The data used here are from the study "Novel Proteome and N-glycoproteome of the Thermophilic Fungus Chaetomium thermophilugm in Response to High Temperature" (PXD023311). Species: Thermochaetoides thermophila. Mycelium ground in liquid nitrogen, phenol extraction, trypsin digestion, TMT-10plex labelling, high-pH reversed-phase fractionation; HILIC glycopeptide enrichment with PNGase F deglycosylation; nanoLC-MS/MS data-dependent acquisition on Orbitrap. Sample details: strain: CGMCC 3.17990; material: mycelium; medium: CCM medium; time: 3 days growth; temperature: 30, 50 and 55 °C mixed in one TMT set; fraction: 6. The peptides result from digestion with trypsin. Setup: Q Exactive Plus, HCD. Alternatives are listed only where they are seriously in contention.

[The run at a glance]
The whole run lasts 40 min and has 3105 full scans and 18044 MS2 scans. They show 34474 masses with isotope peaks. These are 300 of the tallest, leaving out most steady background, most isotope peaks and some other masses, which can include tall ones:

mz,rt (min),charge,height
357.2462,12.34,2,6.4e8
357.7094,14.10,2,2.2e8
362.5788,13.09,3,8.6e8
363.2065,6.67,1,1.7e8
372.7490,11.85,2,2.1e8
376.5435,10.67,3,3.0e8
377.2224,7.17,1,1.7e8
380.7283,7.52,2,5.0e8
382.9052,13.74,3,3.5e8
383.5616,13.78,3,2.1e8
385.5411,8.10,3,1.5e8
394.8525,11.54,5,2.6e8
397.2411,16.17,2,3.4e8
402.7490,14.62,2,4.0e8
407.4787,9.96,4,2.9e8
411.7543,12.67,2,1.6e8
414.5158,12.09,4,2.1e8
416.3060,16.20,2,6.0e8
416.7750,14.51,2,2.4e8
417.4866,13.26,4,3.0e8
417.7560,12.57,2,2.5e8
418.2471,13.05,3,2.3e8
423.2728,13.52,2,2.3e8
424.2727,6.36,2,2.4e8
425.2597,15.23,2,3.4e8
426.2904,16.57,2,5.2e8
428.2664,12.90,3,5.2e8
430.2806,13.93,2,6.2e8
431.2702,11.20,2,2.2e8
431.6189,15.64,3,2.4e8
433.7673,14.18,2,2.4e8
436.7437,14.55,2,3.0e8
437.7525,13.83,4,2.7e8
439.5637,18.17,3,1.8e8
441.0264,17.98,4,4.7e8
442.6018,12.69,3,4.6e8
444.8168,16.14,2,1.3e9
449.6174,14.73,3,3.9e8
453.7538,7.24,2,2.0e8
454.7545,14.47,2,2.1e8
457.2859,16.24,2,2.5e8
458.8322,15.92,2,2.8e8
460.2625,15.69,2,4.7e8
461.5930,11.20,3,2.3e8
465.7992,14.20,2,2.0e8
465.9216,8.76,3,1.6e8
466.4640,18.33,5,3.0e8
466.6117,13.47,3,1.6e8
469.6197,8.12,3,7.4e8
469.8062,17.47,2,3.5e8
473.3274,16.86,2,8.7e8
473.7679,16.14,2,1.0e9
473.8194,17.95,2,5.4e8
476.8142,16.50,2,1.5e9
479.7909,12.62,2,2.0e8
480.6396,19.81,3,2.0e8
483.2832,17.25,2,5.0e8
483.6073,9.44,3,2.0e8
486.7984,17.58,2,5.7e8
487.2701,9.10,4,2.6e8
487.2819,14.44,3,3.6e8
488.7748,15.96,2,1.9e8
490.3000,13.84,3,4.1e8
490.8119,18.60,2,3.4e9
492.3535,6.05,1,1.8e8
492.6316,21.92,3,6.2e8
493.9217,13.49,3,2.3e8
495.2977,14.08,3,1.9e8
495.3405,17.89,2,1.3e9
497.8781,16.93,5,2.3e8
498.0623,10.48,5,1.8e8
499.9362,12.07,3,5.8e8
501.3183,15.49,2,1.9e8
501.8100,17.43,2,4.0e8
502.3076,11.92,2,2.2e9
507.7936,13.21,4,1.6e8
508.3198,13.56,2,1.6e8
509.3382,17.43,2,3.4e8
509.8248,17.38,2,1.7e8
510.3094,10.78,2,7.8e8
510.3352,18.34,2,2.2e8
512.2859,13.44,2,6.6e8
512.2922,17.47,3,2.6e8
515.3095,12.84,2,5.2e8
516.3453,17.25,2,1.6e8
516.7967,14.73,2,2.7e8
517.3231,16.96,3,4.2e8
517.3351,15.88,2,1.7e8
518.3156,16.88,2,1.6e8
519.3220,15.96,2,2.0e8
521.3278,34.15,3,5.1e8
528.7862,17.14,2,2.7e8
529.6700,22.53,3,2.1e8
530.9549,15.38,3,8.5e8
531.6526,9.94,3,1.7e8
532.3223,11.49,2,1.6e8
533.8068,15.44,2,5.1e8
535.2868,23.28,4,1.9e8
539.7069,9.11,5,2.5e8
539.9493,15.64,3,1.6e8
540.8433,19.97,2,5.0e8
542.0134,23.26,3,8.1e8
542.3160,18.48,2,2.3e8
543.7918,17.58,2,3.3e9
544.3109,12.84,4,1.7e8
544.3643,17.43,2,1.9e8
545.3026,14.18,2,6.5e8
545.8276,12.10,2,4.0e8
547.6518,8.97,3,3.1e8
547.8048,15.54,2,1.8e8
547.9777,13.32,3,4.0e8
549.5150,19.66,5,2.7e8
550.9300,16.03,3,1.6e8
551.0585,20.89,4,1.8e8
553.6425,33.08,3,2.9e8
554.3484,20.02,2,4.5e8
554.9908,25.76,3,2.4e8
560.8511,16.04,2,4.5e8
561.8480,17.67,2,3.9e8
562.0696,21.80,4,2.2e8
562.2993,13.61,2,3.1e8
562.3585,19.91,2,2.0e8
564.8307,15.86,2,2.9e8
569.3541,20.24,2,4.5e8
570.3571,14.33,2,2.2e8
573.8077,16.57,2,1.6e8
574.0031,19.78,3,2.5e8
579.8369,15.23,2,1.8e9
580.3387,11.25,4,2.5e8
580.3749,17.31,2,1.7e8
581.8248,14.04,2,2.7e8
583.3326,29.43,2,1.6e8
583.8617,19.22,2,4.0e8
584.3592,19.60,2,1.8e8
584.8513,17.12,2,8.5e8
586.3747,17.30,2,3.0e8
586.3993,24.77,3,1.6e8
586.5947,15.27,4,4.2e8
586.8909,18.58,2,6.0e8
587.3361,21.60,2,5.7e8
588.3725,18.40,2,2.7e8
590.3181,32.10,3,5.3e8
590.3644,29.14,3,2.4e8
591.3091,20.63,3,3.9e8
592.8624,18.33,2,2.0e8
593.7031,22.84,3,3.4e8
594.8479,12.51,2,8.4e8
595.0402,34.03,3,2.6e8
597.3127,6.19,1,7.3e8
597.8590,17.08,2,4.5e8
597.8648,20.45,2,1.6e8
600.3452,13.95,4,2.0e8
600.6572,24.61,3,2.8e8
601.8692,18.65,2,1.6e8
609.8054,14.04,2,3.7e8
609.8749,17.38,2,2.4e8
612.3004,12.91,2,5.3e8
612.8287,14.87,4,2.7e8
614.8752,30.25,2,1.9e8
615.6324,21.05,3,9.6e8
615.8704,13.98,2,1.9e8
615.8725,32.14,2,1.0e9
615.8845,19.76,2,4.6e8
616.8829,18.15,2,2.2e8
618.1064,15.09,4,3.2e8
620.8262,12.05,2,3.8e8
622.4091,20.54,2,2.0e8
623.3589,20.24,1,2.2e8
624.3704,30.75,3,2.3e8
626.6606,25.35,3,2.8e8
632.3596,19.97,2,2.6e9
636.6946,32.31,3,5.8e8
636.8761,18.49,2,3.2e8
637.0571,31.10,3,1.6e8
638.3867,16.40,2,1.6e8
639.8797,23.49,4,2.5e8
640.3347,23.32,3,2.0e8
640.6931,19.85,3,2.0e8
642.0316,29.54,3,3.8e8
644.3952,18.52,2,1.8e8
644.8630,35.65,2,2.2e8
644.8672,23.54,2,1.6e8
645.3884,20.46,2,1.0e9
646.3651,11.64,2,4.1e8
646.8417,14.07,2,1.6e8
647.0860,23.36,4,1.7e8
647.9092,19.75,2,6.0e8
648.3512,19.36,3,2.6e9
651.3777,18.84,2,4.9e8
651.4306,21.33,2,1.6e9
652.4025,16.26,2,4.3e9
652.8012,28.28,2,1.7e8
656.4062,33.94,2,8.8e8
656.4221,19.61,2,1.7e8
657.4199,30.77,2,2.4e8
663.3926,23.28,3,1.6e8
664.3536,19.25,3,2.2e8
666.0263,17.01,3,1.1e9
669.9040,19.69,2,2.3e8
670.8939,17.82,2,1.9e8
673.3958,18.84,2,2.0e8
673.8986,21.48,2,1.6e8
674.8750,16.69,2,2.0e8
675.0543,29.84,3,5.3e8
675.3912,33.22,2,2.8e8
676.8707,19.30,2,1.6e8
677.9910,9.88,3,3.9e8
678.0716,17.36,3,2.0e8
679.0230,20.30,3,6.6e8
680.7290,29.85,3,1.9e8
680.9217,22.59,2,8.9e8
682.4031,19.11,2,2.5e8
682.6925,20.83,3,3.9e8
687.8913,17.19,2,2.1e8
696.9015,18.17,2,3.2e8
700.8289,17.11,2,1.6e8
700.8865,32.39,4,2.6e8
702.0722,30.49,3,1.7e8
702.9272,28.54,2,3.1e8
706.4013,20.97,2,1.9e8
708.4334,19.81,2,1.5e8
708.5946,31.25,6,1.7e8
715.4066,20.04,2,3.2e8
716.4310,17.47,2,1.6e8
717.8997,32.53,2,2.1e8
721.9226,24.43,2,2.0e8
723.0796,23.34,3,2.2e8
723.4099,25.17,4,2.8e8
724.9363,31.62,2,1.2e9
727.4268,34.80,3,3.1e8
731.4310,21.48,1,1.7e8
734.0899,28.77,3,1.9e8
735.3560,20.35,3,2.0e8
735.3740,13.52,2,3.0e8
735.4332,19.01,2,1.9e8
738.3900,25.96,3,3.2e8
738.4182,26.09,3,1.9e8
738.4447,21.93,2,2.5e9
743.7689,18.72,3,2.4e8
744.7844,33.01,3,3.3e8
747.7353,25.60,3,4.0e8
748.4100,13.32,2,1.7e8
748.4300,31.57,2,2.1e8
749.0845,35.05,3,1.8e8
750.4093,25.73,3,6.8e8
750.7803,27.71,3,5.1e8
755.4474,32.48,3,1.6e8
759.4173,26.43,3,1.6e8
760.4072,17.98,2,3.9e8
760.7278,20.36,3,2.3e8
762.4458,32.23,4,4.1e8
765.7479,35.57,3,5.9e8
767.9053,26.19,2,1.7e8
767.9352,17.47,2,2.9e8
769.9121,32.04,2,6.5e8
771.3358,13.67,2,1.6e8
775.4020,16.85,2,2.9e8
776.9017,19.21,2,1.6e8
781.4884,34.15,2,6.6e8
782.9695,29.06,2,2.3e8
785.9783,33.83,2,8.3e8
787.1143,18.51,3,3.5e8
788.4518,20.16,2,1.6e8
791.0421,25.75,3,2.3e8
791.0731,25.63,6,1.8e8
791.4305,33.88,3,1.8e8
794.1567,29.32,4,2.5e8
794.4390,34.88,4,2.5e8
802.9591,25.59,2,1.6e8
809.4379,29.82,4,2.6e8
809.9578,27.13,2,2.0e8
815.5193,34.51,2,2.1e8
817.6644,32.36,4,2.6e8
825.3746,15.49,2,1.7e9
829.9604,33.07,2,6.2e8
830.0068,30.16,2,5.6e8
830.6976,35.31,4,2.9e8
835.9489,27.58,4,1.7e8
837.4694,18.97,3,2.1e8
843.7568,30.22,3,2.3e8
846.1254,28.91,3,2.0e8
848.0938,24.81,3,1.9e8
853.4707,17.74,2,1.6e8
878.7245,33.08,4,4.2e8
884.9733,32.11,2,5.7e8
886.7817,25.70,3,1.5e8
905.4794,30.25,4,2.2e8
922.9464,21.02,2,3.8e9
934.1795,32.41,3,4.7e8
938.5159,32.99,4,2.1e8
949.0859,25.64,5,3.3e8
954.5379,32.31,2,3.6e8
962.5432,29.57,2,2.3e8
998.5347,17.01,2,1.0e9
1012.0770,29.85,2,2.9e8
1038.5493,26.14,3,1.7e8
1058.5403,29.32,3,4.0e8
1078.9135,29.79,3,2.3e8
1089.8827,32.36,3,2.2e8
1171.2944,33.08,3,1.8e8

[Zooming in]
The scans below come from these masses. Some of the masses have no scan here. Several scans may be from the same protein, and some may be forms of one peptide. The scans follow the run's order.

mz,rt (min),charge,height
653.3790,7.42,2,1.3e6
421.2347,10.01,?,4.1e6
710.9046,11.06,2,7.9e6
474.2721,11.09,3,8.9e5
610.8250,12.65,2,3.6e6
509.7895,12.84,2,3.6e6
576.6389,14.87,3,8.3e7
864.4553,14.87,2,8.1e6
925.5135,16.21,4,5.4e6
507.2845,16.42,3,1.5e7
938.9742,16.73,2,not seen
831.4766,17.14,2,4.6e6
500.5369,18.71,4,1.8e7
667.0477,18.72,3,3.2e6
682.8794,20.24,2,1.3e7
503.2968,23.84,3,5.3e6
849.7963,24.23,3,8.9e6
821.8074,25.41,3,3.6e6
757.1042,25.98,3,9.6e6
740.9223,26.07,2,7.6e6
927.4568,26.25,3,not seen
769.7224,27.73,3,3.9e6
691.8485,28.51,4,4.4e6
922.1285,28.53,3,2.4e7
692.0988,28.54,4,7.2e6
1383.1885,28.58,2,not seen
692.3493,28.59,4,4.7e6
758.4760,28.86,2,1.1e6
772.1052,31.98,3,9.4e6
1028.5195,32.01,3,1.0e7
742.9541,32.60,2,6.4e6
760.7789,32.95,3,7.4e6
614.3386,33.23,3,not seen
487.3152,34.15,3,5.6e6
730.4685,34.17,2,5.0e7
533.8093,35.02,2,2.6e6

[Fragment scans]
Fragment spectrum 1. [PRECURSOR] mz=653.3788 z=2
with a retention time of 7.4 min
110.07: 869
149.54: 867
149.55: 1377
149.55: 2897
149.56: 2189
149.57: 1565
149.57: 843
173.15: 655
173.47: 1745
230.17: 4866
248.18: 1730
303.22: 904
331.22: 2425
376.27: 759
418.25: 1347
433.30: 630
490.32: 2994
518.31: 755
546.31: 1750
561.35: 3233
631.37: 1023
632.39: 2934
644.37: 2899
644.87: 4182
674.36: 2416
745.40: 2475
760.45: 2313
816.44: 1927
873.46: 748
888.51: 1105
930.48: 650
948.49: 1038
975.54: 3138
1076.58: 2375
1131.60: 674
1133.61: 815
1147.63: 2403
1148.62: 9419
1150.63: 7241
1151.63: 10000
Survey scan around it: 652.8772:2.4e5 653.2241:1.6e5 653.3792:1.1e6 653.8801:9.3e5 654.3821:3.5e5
ID: [TMT6plex]-TSQQAAGGK[TMT6plex]
ID confidence: very strong, 99%
Annotation: 230.17 [tag ion], 644.87 [precursor-NH3^2+], 561.35 [y4], 975.54 [y8], 490.32 [y3], 632.39 [y5], 644.37 [precursor-H2O^2+], 745.40 [b5], 331.22 [b1], 674.36 [b4], 760.45 [y6], 816.44 [b6], 546.31 [b3], 418.25 [b2], 888.51 [y7], 303.22 [a1], 376.27 [y1], 518.31 [a3], 873.46 [b7], 930.48 [b8], 433.30 [y2]

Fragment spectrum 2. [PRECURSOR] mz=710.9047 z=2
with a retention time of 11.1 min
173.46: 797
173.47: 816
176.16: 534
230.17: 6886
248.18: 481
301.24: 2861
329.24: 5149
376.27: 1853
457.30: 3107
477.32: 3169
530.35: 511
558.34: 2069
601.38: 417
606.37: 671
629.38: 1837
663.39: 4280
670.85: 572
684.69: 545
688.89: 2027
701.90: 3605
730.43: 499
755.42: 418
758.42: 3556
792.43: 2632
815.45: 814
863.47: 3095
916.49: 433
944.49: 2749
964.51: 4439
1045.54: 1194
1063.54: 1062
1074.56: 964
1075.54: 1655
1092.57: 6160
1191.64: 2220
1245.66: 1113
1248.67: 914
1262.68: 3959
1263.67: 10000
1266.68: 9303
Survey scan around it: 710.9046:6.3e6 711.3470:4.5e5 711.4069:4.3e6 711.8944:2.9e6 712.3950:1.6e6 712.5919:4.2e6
ID: [TMT6plex]-VQTAEGETK[TMT6plex]
ID confidence: very strong, 99%
Annotation: 230.17 [tag ion], 1092.57 [y8], 329.24 [b1], 964.51 [y7], 663.39 [y4], 701.90 [precursor-H2O^2+], 758.42 [b5], 477.32 [y2], 457.30 [b2], 863.47 [y6], 301.24 [a1], 944.49 [b7], 792.43 [y5], 558.34 [b3], 376.27 [y1], 629.38 [b4], 1075.54 [y8-NH3], 1045.54 [b8], 1074.56 [y8-H2O], 815.45 [b6], 606.37 [y3], 530.35 [a3], 730.43 [a5], 916.49 [a7], 601.38 [a4]

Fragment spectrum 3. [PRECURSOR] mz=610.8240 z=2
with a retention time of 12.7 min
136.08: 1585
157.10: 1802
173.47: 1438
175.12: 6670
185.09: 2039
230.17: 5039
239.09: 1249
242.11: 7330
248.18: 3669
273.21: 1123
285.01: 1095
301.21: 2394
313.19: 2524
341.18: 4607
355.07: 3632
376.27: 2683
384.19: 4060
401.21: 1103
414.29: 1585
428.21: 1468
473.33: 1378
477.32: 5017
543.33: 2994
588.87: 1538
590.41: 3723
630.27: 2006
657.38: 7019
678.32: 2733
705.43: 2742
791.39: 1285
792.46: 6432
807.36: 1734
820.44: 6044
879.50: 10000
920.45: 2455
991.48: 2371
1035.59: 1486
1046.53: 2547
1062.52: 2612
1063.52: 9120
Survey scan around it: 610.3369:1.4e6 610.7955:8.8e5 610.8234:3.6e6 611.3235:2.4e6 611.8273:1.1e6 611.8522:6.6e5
ID: [TMT6plex]-AIENYPER
ID confidence: very strong, 99%
Annotation: 657.38 [b4], 175.12 [y1], 820.44 [b5], 230.17 [tag ion], 384.19 [y3-NH3], 543.33 [b3], 678.32 [y5], 1046.53 [b7], 920.45 [y7], 301.21 [b1], 807.36 [y6], 136.08 [immonium Y], 414.29 [b2], 273.21 [a1], 401.21 [y3]

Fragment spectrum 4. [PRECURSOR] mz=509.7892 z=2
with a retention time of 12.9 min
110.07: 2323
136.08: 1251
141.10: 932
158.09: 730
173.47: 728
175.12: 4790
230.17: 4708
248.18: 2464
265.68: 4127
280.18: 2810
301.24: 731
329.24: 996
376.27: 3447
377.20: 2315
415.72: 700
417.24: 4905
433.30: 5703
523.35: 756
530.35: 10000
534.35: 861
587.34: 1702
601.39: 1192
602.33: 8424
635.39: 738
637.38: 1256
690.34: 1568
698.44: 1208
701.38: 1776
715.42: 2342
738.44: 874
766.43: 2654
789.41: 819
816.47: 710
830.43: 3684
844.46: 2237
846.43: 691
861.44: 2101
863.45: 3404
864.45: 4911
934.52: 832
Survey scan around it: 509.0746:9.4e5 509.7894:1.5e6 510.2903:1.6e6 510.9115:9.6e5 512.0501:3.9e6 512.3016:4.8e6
ID: [TMT6plex]-VSADLER
ID confidence: strong, 90%
Annotation: 602.33 [b4], 417.24 [y3], 175.12 [y1], 230.17 [tag ion], 715.42 [b5], 844.46 [b6], 690.34 [y6], 329.24 [b1], 301.24 [a1], 158.09 [y1-NH3], 816.47 [a6]

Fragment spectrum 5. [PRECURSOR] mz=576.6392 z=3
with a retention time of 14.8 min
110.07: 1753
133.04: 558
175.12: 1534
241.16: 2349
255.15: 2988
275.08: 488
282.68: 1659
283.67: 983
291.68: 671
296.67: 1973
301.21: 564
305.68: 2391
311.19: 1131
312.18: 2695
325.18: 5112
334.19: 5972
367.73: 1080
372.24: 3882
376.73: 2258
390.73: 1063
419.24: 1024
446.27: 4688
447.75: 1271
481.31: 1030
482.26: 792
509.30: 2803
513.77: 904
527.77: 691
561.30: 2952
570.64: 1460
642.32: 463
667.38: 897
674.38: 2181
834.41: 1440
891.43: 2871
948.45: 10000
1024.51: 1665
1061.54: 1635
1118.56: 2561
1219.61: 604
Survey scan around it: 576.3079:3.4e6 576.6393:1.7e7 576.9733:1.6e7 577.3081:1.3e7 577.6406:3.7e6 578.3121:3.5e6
ID: [TMT6plex]-AAHTGLGGC[Carbamidomethyl]IDGTLR
ID confidence: very strong, 99%
Annotation: 948.45 [y9], 334.19 [b5^2+], 325.18 [b5-H2O^2+], 446.27 [y4], 372.24 [b2], 255.15 [b3^2+], 561.30 [y5], 891.43 [y8], 509.30 [b3], 1118.56 [y11], 305.68 [b4^2+], 674.38 [y6], 296.67 [b4-H2O^2+], 110.07 [immonium H], 1061.54 [y10], 175.12 [y1], 570.64 [precursor-H2O^3+], 834.41 [y7], 447.75 [b8^2+], 390.73 [b6^2+], 481.31 [a3], 419.24 [b7^2+], 527.77 [b9^2+], 1219.61 [y12], 301.21 [b1], 133.04 [immonium C(cam)], 275.08 [GGC[Carbamidomethyl] internal]

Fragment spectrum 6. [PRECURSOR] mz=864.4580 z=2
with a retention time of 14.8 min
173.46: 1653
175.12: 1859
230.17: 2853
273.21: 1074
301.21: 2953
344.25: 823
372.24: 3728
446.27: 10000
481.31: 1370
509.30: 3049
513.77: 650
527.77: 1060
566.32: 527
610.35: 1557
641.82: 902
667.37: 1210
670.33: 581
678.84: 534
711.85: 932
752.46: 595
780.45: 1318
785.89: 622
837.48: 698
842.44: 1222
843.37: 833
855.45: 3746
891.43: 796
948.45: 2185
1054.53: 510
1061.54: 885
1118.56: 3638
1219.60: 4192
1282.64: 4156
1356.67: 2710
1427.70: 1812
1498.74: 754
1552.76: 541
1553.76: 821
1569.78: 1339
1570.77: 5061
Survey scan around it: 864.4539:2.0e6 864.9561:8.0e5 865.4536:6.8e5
The same neutral mass as scan 5, in a different charge state and at about the same time. The peaks in common include that scan's b9^2+, y1, y4, y8, y9, y10, y11 and y12.
ID: [TMT6plex]-AAHTGLGGC[Carbamidomethyl]IDGTLR
ID confidence: very strong, 99%
Annotation: 446.27 [y4], 1219.60 [y12], 1282.64 [b11], 855.45 [precursor-H2O^2+], 372.24 [b2], 1118.56 [y11], 509.30 [b3], 301.21 [b1], 230.17 [tag ion], 1356.67 [y13], 948.45 [y9], 175.12 [y1], 1427.70 [y14], 610.35 [b4], 481.31 [a3], 780.45 [b6], 667.37 [b5], 273.21 [a1], 527.77 [b9^2+], 711.85 [b13-H2O^2+], 641.82 [b11^2+], 1061.54 [y10], 344.25 [a2], 891.43 [y8], 837.48 [b7], 752.46 [a6], 670.33 [b12^2+], 678.84 [y13^2+], 1054.53 [b9]

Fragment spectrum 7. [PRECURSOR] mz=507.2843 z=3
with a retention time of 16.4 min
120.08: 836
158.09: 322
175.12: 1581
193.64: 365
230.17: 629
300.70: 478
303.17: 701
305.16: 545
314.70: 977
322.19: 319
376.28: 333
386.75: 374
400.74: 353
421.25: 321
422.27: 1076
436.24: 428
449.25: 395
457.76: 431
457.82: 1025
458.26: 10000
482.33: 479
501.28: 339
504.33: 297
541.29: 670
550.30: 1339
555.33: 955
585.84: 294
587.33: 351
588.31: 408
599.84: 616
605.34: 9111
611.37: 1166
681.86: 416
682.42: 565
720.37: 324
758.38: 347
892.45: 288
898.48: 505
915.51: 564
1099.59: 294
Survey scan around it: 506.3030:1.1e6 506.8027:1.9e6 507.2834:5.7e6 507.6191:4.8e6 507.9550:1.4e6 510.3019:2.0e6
ID: [TMT6plex]-RLEATDPSVFR
ID confidence: very strong, 99%
Annotation: 458.26 [b6^2+], 605.34 [y5], 175.12 [y1], 550.30 [b8^2+], 611.37 [b3-NH3], 314.70 [b3^2+], 120.08 [immonium F], 303.17 [y5^2+], 541.29 [b8-H2O^2+], 230.17 [tag ion], 599.84 [b9^2+], 915.51 [b6], 305.16 [y2-NH3], 898.48 [b6-NH3], 482.33 [b2-NH3], 588.31 [y5-NH3], 449.25 [b6-H2O^2+], 193.64 [b1^2+], 400.74 [b5^2+], 587.33 [y5-H2O], 501.28 [precursor-H2O^3+], 720.37 [y6], 158.09 [y1-NH3], 421.25 [y3], 322.19 [y2], 1099.59 [b8], 892.45 [y8]

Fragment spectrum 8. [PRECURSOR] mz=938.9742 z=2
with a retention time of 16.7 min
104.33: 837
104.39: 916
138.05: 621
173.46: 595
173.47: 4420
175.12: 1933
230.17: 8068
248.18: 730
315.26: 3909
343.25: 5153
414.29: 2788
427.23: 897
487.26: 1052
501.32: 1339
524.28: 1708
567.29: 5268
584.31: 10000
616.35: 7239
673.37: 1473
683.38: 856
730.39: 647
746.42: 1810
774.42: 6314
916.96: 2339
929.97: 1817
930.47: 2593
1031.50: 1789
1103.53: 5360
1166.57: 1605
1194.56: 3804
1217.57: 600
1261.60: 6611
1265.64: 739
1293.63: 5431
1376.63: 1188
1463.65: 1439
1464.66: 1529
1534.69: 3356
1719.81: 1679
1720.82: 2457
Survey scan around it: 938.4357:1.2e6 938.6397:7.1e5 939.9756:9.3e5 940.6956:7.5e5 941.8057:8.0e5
ID: [TMT6plex]-IASDGTPC[Carbamidomethyl]YVPPTNR
ID confidence: very strong, 99%
Annotation: 584.31 [y5], 230.17 [tag ion], 616.35 [b4], 1261.60 [y11], 774.42 [b6], 1293.63 [b10], 1103.53 [y9], 567.29 [y5-NH3], 343.25 [b1], 315.26 [a1], 1194.56 [b9], 1534.69 [y14], 414.29 [b2], 930.47 [precursor-NH3^2+], 175.12 [y1], 929.97 [precursor-H2O^2+], 746.42 [a6], 1031.50 [b8], 1166.57 [a9], 1464.66 [y13 13C], 673.37 [b5], 1463.65 [y13], 501.32 [b3], 1376.63 [y12], 487.26 [y4], 683.38 [y6], 1265.64 [a10]

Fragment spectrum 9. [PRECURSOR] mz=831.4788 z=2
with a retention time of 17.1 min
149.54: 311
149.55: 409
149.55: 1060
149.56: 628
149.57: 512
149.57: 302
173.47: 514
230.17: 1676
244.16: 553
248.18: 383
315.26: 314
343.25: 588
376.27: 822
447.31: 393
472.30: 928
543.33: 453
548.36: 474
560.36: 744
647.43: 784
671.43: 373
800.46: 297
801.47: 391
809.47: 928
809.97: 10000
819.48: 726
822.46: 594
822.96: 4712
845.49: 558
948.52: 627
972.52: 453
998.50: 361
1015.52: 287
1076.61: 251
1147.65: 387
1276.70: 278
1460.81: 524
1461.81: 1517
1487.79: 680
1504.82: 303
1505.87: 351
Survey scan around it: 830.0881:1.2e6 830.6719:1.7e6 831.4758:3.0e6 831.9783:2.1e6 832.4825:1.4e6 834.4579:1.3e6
ID: unknown

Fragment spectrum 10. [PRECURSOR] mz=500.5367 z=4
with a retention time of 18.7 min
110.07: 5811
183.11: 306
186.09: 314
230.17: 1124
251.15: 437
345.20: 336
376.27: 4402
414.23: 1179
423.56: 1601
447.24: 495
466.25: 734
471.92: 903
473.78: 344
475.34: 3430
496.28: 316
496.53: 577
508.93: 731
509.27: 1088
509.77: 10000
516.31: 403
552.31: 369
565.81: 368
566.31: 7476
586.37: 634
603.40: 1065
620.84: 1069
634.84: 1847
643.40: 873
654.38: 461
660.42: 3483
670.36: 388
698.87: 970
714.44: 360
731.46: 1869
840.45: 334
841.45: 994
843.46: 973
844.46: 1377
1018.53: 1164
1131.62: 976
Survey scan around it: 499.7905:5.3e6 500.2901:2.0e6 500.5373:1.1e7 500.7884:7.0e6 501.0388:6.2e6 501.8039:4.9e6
ID: [TMT6plex]-FRPC[Carbamidomethyl]IDLHAGQVK[TMT6plex]
ID confidence: very strong, 99%
Annotation: 509.77 [b6^2+], 566.31 [b7^2+], 110.07 [immonium H], 376.27 [y1], 660.42 [y4], 475.34 [y2], 731.46 [y5], 634.84 [b8^2+], 423.56 [b8^3+], 1018.53 [b6], 230.17 [tag ion], 509.27 [b11^3+ 13C], 603.40 [y3], 1131.62 [b7], 698.87 [b10^2+], 643.40 [y4-NH3], 466.25 [b10^3+], 508.93 [b11^3+], 586.37 [y3-NH3], 496.53 [precursor-NH3^4+ 13C], 447.24 [b9^3+], 251.15 [LH internal], 516.31 [b2-NH3], 670.36 [b9^2+], 714.44 [y5-NH3], 496.28 [precursor-NH3^4+], 186.09 [GQ internal]

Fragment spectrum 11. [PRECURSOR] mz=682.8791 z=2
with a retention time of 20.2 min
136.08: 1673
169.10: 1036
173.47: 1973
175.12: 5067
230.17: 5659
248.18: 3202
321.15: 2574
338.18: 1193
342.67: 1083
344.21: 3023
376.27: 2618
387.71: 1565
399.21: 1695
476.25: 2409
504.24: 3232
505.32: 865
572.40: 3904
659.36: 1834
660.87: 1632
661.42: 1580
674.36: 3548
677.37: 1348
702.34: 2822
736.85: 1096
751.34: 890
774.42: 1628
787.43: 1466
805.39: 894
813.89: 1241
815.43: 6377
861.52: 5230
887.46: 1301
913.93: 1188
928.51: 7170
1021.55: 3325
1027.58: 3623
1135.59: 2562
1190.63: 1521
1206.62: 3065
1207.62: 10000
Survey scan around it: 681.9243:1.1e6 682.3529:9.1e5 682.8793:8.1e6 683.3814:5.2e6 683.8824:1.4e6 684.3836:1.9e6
ID: [TMT6plex]-NC[Carbamidomethyl]PTILVYR
ID confidence: very strong, 99%
Annotation: 928.51 [b6], 815.43 [b5], 230.17 [tag ion], 861.52 [y7], 175.12 [y1], 1027.58 [b7], 674.36 [precursor-NH3^2+], 1021.55 [y8], 504.24 [b2], 344.21 [b1], 702.34 [b4], 321.15 [y2-NH3], 476.25 [a2], 136.08 [immonium Y], 1190.63 [b8], 787.43 [a5], 338.18 [y2]

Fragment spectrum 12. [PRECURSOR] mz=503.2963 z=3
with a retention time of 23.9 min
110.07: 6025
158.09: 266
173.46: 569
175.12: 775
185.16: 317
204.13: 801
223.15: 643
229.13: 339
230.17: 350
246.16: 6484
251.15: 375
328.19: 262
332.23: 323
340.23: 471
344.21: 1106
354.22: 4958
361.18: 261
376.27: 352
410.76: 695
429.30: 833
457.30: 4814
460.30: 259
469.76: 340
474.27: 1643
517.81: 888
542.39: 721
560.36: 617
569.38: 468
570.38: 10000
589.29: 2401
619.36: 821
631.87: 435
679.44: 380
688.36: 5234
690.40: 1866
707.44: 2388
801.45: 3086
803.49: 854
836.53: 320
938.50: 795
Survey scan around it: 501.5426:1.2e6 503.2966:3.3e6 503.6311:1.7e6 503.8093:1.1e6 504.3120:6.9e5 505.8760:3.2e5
ID: [TMT6plex]-NLIHIVDIDAR
ID confidence: very strong, 99%
Annotation: 570.38 [b3], 246.16 [y2], 110.07 [immonium H], 688.36 [y6], 354.22 [b4^2+], 457.30 [b2], 801.45 [y7], 589.29 [y5], 707.44 [b4], 474.27 [y4], 344.21 [b1], 517.81 [b7^2+], 803.49 [b5-NH3], 429.30 [a2], 938.50 [y8], 175.12 [y1], 542.39 [a3], 410.76 [b5^2+], 223.15 [IH-CO internal], 631.87 [b9^2+], 679.44 [a4], 251.15 [IH internal], 230.17 [tag ion], 469.76 [y8^2+], 229.13 [y2-NH3], 158.09 [y1-NH3], 328.19 [IVD internal], 361.18 [y3], 460.30 [b6^2+]

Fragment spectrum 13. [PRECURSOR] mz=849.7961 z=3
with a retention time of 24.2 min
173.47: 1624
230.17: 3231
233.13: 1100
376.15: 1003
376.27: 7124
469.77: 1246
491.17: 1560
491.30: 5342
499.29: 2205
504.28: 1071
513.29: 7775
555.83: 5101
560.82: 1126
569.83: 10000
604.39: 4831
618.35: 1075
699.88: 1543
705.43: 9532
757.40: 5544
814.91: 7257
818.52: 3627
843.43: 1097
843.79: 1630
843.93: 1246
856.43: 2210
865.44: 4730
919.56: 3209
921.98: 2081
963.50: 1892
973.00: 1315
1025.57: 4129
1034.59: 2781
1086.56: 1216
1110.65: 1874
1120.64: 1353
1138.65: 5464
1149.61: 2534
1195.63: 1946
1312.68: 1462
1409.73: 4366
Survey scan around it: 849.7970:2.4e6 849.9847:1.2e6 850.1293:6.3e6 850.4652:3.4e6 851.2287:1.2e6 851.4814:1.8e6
ID: unknown

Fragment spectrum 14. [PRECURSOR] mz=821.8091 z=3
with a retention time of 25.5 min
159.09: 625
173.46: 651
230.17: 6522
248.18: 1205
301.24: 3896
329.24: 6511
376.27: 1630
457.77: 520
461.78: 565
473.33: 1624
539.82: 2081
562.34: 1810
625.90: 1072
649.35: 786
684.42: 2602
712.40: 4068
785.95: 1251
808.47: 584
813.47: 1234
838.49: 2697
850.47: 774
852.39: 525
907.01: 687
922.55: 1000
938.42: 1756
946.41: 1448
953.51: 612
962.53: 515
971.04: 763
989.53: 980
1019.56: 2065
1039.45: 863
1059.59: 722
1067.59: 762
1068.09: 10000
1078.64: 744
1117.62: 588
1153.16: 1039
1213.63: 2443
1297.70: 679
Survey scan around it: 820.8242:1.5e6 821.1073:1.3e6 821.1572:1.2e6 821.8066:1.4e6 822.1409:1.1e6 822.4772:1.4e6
ID: [TMT6plex]-VPPQIEK[TMT6plex]PYDYLGEK[TMT6plex]
ID confidence: very strong, 99%
Annotation: 1068.09 [y14^2+], 230.17 [tag ion], 329.24 [b1], 712.40 [y14^3+], 301.24 [a1], 838.49 [y5], 1213.63 [y8], 1019.56 [y13^2+], 562.34 [y3], 376.27 [y1], 785.95 [y9^2+], 813.47 [b10^2+], 625.90 [b7^2+], 922.55 [PPQIEK[TMT6plex] internal], 850.47 [y10^2+], 971.04 [y12^2+], 907.01 [y11^2+], 953.51 [y6], 962.53 [y12-NH3^2+]

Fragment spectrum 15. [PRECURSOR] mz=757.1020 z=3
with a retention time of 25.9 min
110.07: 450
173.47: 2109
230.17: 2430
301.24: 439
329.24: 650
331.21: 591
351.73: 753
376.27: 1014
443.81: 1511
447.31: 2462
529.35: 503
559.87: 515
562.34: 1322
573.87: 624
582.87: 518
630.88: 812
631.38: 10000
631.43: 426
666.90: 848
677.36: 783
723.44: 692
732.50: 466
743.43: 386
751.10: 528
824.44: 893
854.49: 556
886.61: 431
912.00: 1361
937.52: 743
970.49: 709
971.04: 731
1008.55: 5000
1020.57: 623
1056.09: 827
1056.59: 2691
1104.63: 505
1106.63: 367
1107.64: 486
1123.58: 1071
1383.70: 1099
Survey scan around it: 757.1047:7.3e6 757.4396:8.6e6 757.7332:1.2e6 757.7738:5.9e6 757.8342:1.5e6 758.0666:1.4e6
ID: [TMT6plex]-VSIK[TMT6plex]PYN[Deamidated]ALFDDAK[TMT6plex]
ID confidence: very strong, 99%
Annotation: 631.38 [b7^2+], 1008.55 [y7], 447.31 [y2], 230.17 [tag ion], 443.81 [b4^2+], 912.00 [b12^2+], 562.34 [y3], 1383.70 [y10], 1123.58 [y8], 376.27 [y1], 824.44 [y5], 666.90 [b8^2+], 677.36 [y4], 937.52 [y6], 971.04 [y13^2+], 723.44 [b9^2+], 329.24 [b1], 573.87 [b6^2+], 854.49 [b11^2+], 751.10 [precursor-H2O^3+], 529.35 [b3], 301.24 [a1], 886.61 [b4]

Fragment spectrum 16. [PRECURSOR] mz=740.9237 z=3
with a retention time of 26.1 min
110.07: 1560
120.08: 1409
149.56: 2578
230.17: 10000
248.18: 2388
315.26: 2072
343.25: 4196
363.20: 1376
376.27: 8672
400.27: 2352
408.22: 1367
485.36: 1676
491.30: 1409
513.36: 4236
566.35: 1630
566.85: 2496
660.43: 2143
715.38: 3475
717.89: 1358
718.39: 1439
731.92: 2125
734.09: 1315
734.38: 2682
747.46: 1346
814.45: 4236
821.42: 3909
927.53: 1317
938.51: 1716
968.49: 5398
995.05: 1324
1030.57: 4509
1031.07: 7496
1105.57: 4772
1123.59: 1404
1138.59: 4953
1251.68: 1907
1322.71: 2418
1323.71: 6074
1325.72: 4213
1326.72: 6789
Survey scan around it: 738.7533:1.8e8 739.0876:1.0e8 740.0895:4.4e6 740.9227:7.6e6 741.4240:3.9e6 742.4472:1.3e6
ID: none found

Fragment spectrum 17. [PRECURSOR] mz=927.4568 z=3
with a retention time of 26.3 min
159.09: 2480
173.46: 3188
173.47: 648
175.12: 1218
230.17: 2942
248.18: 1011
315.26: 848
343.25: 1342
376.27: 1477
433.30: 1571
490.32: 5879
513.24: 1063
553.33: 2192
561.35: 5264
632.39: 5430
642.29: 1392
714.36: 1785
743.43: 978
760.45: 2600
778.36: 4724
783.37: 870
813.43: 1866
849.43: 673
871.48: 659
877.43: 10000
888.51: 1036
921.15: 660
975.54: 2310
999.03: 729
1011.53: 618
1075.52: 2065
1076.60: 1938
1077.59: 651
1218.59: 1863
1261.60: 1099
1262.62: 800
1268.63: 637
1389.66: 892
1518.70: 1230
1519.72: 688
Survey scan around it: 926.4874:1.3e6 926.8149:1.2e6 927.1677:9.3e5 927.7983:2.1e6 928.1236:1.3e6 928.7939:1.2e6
Relative to scan 1, the neutral mass is about 1474.61 Da heavier. The peaks in common include that scan's y1, y2, y3, y4, y5, y6, y7 and y8.
ID: [TMT6plex]-TGM[Oxidation]QDVPTWQEWTSQQAAGGK[TMT6plex]
ID confidence: very strong, 99%
Annotation: 877.43 [b6], 490.32 [y3], 632.39 [y5], 561.35 [y4], 778.36 [b5], 230.17 [tag ion], 760.45 [y6], 159.09 [immonium W], 975.54 [y8], 1075.52 [b8], 1076.60 [y9], 813.43 [b6-CH4SO], 714.36 [b5-CH4SO], 433.30 [y2], 376.27 [y1], 642.29 [PTWQE internal], 1518.70 [b11], 1261.60 [b9], 513.24 [PTWQ internal], 888.51 [y7], 743.43 [y6-NH3], 1389.66 [b10], 849.43 [a6], 871.48 [y7-NH3], 1011.53 [b8-CH4SO]

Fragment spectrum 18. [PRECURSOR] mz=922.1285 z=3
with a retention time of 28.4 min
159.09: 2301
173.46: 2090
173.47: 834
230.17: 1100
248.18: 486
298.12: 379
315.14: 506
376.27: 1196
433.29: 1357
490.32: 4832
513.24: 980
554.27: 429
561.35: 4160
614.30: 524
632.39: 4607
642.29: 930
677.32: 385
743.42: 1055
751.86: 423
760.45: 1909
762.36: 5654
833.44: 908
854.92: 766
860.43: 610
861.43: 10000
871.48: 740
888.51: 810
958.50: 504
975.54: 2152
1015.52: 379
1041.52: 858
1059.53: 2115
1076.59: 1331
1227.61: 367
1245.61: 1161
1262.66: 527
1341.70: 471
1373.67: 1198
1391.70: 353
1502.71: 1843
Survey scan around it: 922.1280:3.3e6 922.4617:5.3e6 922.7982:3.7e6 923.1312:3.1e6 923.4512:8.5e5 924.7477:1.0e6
Against scan 17, this peptide measures about 15.98 Da lighter. Shared peaks include scan 17's y2, y3, y4, y5, y6, y7, y8 and y9. Shifted by that mass: that scan's b5 to 762.36, b6 to 861.43, b8 to 1059.53, b9 to 1245.61, b10 to 1373.67.
ID: [TMT6plex]-TGMQDVPTWQEWTSQQAAGGK[TMT6plex]
ID confidence: very strong, 99%
Annotation: 861.43 [b6], 762.36 [b5], 490.32 [y3], 632.39 [y5], 561.35 [y4], 159.09 [immonium W], 975.54 [y8], 1059.53 [b8], 760.45 [y6], 1502.71 [b11], 433.29 [y2], 1076.59 [y9], 1373.67 [b10], 376.27 [y1], 1245.61 [b9], 230.17 [tag ion], 743.42 [y6-NH3], 513.24 [PTWQ internal], 642.29 [PTWQE internal], 833.44 [a6], 1041.52 [b8-H2O], 888.51 [y7], 871.48 [y7-NH3], 1262.66 [y10], 315.14 [WQ internal], 1227.61 [b9-H2O], 1391.70 [y11]

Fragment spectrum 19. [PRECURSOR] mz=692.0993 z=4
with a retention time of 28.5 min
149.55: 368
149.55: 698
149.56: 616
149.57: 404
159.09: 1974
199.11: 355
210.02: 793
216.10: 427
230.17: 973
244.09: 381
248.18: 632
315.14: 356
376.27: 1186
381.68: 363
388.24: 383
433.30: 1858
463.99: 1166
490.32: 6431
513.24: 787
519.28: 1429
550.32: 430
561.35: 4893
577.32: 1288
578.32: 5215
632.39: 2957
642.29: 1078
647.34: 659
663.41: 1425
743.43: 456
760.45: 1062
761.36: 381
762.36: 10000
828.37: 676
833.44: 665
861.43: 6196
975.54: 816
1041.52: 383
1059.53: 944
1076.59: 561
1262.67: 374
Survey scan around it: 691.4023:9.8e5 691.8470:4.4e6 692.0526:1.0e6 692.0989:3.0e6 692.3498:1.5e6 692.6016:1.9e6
ID: [TMT6plex]-TGMQDVPTWQEWTSQQAAGGK[TMT6plex] as its M+1 isotope
ID confidence: very strong, 99%
Annotation: 762.36 [b5], 490.32 [y3], 861.43 [b6], 561.35 [y4], 632.39 [y5], 159.09 [immonium W], 433.30 [y2], 519.28 [b3], 376.27 [y1], 642.29 [PTWQE internal], 760.45 [y6], 230.17 [tag ion], 1059.53 [b8], 975.54 [y8], 513.24 [PTWQ internal], 828.37 [PTWQEW internal], 833.44 [a6], 647.34 [b4], 1076.59 [y9], 743.43 [y6-NH3], 216.10 [SQ internal], 388.24 [b2], 1041.52 [b8-H2O], 244.09 [QD internal], 1262.67 [y10], 315.14 [WQ internal], 199.11 [PT internal]

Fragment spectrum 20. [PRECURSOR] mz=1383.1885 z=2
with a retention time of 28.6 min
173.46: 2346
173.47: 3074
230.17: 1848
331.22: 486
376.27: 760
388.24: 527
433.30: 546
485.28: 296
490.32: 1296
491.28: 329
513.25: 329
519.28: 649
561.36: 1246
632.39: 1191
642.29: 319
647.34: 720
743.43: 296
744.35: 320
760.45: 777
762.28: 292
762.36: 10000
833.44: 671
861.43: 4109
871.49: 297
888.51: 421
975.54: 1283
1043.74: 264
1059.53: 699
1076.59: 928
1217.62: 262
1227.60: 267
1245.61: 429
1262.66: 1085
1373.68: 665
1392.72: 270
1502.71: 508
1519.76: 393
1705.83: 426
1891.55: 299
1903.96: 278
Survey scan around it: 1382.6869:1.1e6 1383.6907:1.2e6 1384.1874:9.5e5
ID: [TMT6plex]-TGMQDVPTWQEWTSQQAAGGK[TMT6plex] as its M+1 isotope
ID confidence: very strong, 99%
Annotation: 762.36 [b5], 861.43 [b6], 230.17 [tag ion], 490.32 [y3], 975.54 [y8], 561.36 [y4], 632.39 [y5], 1262.66 [y10], 1076.59 [y9], 760.45 [y6], 376.27 [y1], 647.34 [b4], 1059.53 [b8], 833.44 [a6], 1373.68 [b10], 519.28 [b3], 433.30 [y2], 388.24 [b2], 1502.71 [b11], 331.22 [b1], 1245.61 [b9], 1705.83 [y13], 888.51 [y7], 1519.76 [y12], 513.25 [PTWQ internal], 491.28 [a3], 744.35 [b5-H2O], 642.29 [PTWQE internal], 871.49 [y7-NH3], 743.43 [y6-NH3], 1903.96 [y15], 1227.60 [b9-H2O]

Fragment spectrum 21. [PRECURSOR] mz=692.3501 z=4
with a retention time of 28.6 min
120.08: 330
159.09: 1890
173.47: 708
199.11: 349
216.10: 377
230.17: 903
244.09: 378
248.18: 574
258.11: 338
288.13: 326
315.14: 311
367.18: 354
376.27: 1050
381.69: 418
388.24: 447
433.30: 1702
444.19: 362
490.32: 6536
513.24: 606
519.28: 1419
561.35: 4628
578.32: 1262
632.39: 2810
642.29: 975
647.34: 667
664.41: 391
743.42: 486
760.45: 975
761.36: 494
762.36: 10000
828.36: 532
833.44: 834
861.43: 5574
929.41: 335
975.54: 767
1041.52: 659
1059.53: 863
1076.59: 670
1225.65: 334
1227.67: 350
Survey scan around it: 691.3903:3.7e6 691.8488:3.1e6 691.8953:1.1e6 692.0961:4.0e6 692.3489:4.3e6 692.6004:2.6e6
ID: [TMT6plex]-TGMQDVPTWQEWTSQQAAGGK[TMT6plex] as its M+2 isotope
ID confidence: very strong, 99%
Annotation: 762.36 [b5], 490.32 [y3], 861.43 [b6], 561.35 [y4], 632.39 [y5], 159.09 [immonium W], 433.30 [y2], 519.28 [b3], 376.27 [y1], 642.29 [PTWQE internal], 760.45 [y6], 230.17 [tag ion], 1059.53 [b8], 833.44 [a6], 975.54 [y8], 1076.59 [y9], 647.34 [b4], 1041.52 [b8-H2O], 513.24 [PTWQ internal], 828.36 [PTWQEW internal], 743.42 [y6-NH3], 388.24 [b2], 244.09 [QD internal], 216.10 [SQ internal], 444.19 [WQE internal], 199.11 [PT internal], 258.11 [QE internal], 288.13 [TW internal], 315.14 [WQ internal]

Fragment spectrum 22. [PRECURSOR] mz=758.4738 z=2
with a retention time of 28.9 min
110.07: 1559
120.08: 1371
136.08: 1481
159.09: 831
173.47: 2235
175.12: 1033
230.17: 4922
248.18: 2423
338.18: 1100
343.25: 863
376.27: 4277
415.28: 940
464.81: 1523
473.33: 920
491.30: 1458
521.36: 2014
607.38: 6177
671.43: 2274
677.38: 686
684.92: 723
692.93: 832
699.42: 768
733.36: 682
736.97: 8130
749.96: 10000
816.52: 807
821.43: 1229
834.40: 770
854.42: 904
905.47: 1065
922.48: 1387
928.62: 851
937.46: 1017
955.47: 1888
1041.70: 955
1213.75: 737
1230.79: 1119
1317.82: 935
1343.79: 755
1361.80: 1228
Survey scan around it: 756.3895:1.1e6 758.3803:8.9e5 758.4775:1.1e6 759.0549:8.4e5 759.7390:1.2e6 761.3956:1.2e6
ID: unknown

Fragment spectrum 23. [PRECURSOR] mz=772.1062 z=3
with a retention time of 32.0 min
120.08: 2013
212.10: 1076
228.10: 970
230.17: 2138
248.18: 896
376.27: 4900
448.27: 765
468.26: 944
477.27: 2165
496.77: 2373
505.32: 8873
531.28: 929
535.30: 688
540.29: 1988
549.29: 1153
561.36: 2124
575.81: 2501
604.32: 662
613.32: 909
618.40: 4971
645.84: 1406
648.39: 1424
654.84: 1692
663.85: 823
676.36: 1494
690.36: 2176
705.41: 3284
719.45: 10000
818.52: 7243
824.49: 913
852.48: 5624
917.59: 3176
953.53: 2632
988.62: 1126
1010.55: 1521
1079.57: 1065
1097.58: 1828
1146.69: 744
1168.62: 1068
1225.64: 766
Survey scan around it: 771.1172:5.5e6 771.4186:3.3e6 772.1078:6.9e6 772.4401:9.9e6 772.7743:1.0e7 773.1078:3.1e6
ID: [TMT6plex]-AFISGFTGSAGTAVVTLEK[TMT6plex]
ID confidence: very strong, 99%
Annotation: 719.45 [y4], 505.32 [y2], 818.52 [y5], 852.48 [b6], 618.40 [y3], 376.27 [y1], 705.41 [b5], 917.59 [y6], 953.53 [b7], 230.17 [tag ion], 561.36 [b3], 120.08 [immonium F], 1097.58 [b9], 1010.55 [b8], 648.39 [b4], 988.62 [y7], 1168.62 [b10], 1079.57 [b9-H2O], 824.49 [a6], 1225.64 [b11], 448.27 [b2], 1146.69 [y9]

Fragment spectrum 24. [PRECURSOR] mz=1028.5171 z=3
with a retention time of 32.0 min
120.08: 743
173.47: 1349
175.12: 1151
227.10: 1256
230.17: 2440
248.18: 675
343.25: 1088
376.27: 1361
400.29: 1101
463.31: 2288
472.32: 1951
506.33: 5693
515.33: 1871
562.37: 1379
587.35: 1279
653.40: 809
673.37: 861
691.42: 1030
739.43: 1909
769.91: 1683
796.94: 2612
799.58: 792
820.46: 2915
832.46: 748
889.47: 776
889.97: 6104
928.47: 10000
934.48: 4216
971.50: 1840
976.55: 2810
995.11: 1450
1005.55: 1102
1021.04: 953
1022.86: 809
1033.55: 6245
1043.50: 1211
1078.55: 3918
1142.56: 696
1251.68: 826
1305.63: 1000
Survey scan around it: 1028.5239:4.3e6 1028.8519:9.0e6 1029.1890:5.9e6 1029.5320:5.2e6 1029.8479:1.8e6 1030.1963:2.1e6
ID: [TMT6plex]-LVK[TMT6plex]PDFFGDDADYVDPEDDALIR
ID confidence: strong, 90%
Annotation: 928.47 [y8], 889.97 [b12^2+], 506.33 [b5^2+], 1078.55 [b15^2+], 796.94 [b10^2+], 230.17 [tag ion], 472.32 [y4], 739.43 [b9^2+], 971.50 [b13^2+], 587.35 [y5], 227.10 [PE internal], 1043.50 [y9], 175.12 [y1], 400.29 [b3^2+], 343.25 [b1], 1305.63 [y11], 1021.04 [b14^2+], 1022.86 [precursor-NH3^3+], 653.40 [b7^2+], 799.58 [b3], 832.46 [b11^2+], 120.08 [immonium F], 1142.56 [y10]

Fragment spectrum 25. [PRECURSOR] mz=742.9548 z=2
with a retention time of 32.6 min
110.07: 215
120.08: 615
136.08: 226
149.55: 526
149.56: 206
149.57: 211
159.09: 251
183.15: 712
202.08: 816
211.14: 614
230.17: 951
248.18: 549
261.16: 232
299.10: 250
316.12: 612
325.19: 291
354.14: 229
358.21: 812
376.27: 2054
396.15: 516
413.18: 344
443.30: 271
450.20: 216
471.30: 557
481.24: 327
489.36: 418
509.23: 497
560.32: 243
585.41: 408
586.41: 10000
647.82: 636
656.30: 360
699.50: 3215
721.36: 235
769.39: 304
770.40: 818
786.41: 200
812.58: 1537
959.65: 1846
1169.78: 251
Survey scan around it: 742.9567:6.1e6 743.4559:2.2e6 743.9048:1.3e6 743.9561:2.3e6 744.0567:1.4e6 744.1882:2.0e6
ID: SNNPIFLLPLK[TMT6plex]
ID confidence: very strong, 99%
Annotation: 586.41 [y3], 699.50 [y4], 376.27 [y1], 959.65 [y6], 812.58 [y5], 230.17 [tag ion], 202.08 [b2], 358.21 [PIF internal], 183.15 [PI-CO internal], 120.08 [immonium F], 211.14 [PI internal], 316.12 [b3], 471.30 [PIFL internal], 396.15 [b4-NH3], 509.23 [b5-NH3], 489.36 [y2], 656.30 [b6-NH3], 413.18 [b4], 769.39 [b7-NH3], 325.19 [NPI internal], 1169.78 [y8], 299.10 [b3-NH3], 261.16 [IF internal], 786.41 [b7]

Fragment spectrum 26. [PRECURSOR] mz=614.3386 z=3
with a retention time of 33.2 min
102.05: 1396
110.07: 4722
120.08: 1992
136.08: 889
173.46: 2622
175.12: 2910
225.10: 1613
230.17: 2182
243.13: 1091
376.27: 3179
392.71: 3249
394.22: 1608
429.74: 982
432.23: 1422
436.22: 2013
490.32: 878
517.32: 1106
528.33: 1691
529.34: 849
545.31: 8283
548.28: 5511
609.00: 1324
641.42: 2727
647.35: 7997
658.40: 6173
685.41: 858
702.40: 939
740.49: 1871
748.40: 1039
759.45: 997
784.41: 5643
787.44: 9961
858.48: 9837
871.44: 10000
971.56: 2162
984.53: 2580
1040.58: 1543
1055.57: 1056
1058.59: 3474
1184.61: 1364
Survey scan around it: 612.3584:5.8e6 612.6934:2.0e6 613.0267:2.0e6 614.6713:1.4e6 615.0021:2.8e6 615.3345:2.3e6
ID: [TMT6plex]-DSILEALSHVC[Carbamidomethyl]VIR
ID confidence: strong, 90%
Annotation: 787.44 [b5], 858.48 [b6], 545.31 [b3], 658.40 [b4], 110.07 [immonium H], 1058.59 [b8], 175.12 [y1], 230.17 [tag ion], 971.56 [b7], 225.10 [SH internal], 1040.58 [b8-H2O], 432.23 [b2], 102.05 [immonium E], 517.32 [a3], 243.13 [LE internal], 759.45 [a5]

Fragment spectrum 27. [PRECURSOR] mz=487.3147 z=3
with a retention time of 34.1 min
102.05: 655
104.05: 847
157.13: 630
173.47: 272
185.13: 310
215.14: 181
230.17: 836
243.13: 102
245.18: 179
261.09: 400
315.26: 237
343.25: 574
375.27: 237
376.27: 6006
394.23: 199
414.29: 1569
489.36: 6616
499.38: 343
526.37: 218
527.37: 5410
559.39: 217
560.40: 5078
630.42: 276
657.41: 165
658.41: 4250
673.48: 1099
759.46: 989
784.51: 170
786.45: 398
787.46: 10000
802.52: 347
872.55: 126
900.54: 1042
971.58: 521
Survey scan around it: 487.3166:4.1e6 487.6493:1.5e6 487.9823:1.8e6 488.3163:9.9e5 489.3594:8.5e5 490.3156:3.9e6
ID: [TMT6plex]-IALMELALK[TMT6plex]
ID confidence: very strong, 99%
Annotation: 787.46 [b5], 489.36 [y2], 376.27 [y1], 527.37 [b3], 560.40 [y3], 658.41 [b4], 414.29 [b2], 673.48 [y4], 900.54 [b6], 759.46 [a5], 104.05 [immonium M], 230.17 [tag ion], 102.05 [immonium E], 157.13 [AL-CO internal], 343.25 [b1], 971.58 [b7], 261.09 [ME internal], 802.52 [y5], 499.38 [a3], 185.13 [AL internal], 630.42 [a4], 315.26 [a1], 215.14 [EL-CO internal], 245.18 [y2^2+], 784.51 [y5-H2O], 872.55 [a6], 243.13 [EL internal]

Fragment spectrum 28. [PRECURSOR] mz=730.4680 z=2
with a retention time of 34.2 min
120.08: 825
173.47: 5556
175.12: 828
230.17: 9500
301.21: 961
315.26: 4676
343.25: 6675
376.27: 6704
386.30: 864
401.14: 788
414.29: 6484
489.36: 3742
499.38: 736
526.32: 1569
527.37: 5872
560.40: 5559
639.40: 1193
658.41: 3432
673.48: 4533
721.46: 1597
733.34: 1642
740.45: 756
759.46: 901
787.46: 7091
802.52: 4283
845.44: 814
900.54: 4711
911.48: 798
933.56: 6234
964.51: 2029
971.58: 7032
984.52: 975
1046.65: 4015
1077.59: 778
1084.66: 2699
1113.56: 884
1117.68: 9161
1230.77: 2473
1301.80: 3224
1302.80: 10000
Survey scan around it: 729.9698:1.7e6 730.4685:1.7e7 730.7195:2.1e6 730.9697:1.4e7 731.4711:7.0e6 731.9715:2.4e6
Same neutral mass as scan 27, in a different charge state and at about the same time. Shared peaks include scan 27's b5, b6, b7, y1, y2, y3, y4 and y5.
ID: [TMT6plex]-IALMELALK[TMT6plex]
ID confidence: very strong, 99%
Annotation: 230.17 [tag ion], 1117.68 [y8], 787.46 [b5], 971.58 [b7], 376.27 [y1], 343.25 [b1], 414.29 [b2], 933.56 [y6], 527.37 [b3], 560.40 [y3], 900.54 [b6], 315.26 [a1], 673.48 [y4], 802.52 [y5], 1046.65 [y7], 489.36 [y2], 658.41 [b4], 1084.66 [b8], 721.46 [precursor-H2O^2+], 759.46 [a5], 386.30 [a2], 499.38 [a3]

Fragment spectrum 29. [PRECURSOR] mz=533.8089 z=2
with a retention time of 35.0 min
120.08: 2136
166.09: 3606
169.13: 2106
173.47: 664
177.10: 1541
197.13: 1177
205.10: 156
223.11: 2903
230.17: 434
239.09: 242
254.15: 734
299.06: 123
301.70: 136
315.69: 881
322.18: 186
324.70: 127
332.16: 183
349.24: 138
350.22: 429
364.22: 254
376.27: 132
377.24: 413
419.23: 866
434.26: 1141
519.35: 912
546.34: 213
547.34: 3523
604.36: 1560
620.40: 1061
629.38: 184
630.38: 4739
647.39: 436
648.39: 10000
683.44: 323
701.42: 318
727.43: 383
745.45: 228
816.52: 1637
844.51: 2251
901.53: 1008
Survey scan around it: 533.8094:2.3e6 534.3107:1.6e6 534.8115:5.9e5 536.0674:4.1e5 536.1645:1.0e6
ID: [TMT6plex]-FGLTPVGF
ID confidence: very strong, 99%
Annotation: 648.39 [b4], 630.38 [b4-H2O], 166.09 [y1], 547.34 [b3], 223.11 [y2], 844.51 [b6], 120.08 [immonium F], 169.13 [PV-CO internal], 816.52 [a6], 197.13 [PV internal], 434.26 [b2], 620.40 [a4], 901.53 [b7], 519.35 [a3], 419.23 [y4], 254.15 [PVG internal], 230.17 [tag ion], 377.24 [b1], 727.43 [b5-H2O], 745.45 [b5], 322.18 [y3], 205.10 [y2-H2O], 349.24 [a1]

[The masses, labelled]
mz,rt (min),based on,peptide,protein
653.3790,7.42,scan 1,[TMT6plex]-TSQQAAGGK[TMT6plex],Probable Xaa-Pro aminopeptidase P (G0S4E0)
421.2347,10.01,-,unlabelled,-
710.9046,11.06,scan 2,[TMT6plex]-VQTAEGETK[TMT6plex],1-(5-phosphoribosyl)-5-[(5-phosphoribosylamino)methylideneamino] imidazole-4-carboxamide isomerase (G0S5F2)
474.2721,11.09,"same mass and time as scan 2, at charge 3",[TMT6plex]-VQTAEGETK[TMT6plex],1-(5-phosphoribosyl)-5-[(5-phosphoribosylamino)methylideneamino] imidazole-4-carboxamide isomerase (G0S5F2)
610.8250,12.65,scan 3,[TMT6plex]-AIENYPER,Phosducin-like protein (G0S1S3)
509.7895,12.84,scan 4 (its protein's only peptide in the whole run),[TMT6plex]-VSADLER,PH domain-containing protein (G0S6I2) (rests on one peptide)
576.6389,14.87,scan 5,[TMT6plex]-AAHTGLGGC[Carbamidomethyl]IDGTLR,Alcohol dehydrogenase-like protein (G0SB93)
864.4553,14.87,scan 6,[TMT6plex]-AAHTGLGGC[Carbamidomethyl]IDGTLR,Alcohol dehydrogenase-like protein (G0SB93)
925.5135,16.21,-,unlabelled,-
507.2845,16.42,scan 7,[TMT6plex]-RLEATDPSVFR,Large ribosomal subunit protein mL38 (G0S7V2)
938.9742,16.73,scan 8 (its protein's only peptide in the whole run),[TMT6plex]-IASDGTPC[Carbamidomethyl]YVPPTNR,Small conjugating protein ligase-like protein (G0S0C2) (rests on one peptide)
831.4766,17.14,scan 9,unlabelled,-
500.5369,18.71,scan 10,[TMT6plex]-FRPC[Carbamidomethyl]IDLHAGQVK[TMT6plex],1-(5-phosphoribosyl)-5-[(5-phosphoribosylamino)methylideneamino] imidazole-4-carboxamide isomerase (G0S5F2)
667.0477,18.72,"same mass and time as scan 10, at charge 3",[TMT6plex]-FRPC[Carbamidomethyl]IDLHAGQVK[TMT6plex],1-(5-phosphoribosyl)-5-[(5-phosphoribosylamino)methylideneamino] imidazole-4-carboxamide isomerase (G0S5F2)
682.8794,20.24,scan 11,[TMT6plex]-NC[Carbamidomethyl]PTILVYR,Phosducin-like protein (G0S1S3)
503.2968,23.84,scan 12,[TMT6plex]-NLIHIVDIDAR,NUP84
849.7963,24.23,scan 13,unlabelled,-
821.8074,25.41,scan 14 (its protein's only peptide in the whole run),[TMT6plex]-VPPQIEK[TMT6plex]PYDYLGEK[TMT6plex],BRO1 domain-containing protein (G0S3A2) (rests on one peptide)
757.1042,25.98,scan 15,[TMT6plex]-VSIK[TMT6plex]PYN[Deamidated]ALFDDAK[TMT6plex],Probable Xaa-Pro aminopeptidase P (G0S4E0)
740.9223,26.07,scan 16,unlabelled,-
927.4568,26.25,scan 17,[TMT6plex]-TGM[Oxidation]QDVPTWQEWTSQQAAGGK[TMT6plex],Probable Xaa-Pro aminopeptidase P (G0S4E0)
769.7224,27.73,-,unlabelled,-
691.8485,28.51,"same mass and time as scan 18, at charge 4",[TMT6plex]-TGMQDVPTWQEWTSQQAAGGK[TMT6plex],Probable Xaa-Pro aminopeptidase P (G0S4E0)
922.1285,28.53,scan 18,[TMT6plex]-TGMQDVPTWQEWTSQQAAGGK[TMT6plex],Probable Xaa-Pro aminopeptidase P (G0S4E0)
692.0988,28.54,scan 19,[TMT6plex]-TGMQDVPTWQEWTSQQAAGGK[TMT6plex] as its M+1 isotope,Probable Xaa-Pro aminopeptidase P (G0S4E0)
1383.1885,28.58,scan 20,[TMT6plex]-TGMQDVPTWQEWTSQQAAGGK[TMT6plex] as its M+1 isotope,Probable Xaa-Pro aminopeptidase P (G0S4E0)
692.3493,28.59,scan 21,[TMT6plex]-TGMQDVPTWQEWTSQQAAGGK[TMT6plex] as its M+2 isotope,Probable Xaa-Pro aminopeptidase P (G0S4E0)
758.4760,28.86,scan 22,unlabelled,-
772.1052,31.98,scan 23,[TMT6plex]-AFISGFTGSAGTAVVTLEK[TMT6plex],Probable Xaa-Pro aminopeptidase P (G0S4E0)
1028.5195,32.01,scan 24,[TMT6plex]-LVK[TMT6plex]PDFFGDDADYVDPEDDALIR,NUP84
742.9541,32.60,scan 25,SNNPIFLLPLK[TMT6plex],Probable Xaa-Pro aminopeptidase P (G0S4E0)
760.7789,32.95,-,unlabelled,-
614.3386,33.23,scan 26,[TMT6plex]-DSILEALSHVC[Carbamidomethyl]VIR,Alcohol dehydrogenase-like protein (G0SB93)
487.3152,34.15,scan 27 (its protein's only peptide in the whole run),[TMT6plex]-IALMELALK[TMT6plex],Phosphatidylinositol transfer protein SFH5 (G0RXV4) (rests on one peptide)
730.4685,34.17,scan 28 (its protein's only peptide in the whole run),[TMT6plex]-IALMELALK[TMT6plex],Phosphatidylinositol transfer protein SFH5 (G0RXV4) (rests on one peptide)
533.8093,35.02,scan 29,[TMT6plex]-FGLTPVGF,Large ribosomal subunit protein mL38 (G0S7V2)

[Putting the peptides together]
- Scans 1, 15, 17, 18, 19, 20, 21, 23 and 25: 5 peptides of Probable Xaa-Pro aminopeptidase P (CTHT_0022480, G0S4E0, Chaetomium thermophilum). These scans cover residues 145-163, 189-209, 258-268 and 351-364 of its 714 residues.
- Scans 2 and 10: 2 peptides of 1-(5-phosphoribosyl)-5-[(5-phosphoribosylamino)methylideneamino] imidazole-4-carboxamide isomerase (CTHT_0024590, G0S5F2, Chaetomium thermophilum). These scans cover residues 4-16 and 141-149 of its 270 residues.
- Scans 3 and 11: 2 peptides of Phosducin-like protein (CTHT_0014620, G0S1S3, Chaetomium thermophilum). These scans cover residues 165-181 of its 269 residues.
- Scans 5, 6 and 26: 2 peptides of Alcohol dehydrogenase-like protein (CTHT_0049370, G0SB93, Chaetomium thermophilum). These scans cover residues 109-123 and 276-289 of its 346 residues.
- Scans 7 and 29: 2 peptides of Large ribosomal subunit protein mL38 (CTHT_0028920, G0S7V2, Chaetomium thermophilum). These scans cover residues 149-159 and 421-428 of its 499 residues.
- Scans 12 and 24: 2 peptides of Nucleoporin NUP84 (NUP84, G0SER9, Chaetomium thermophilum). These scans cover residues 588-598 and 655-677 of its 948 residues.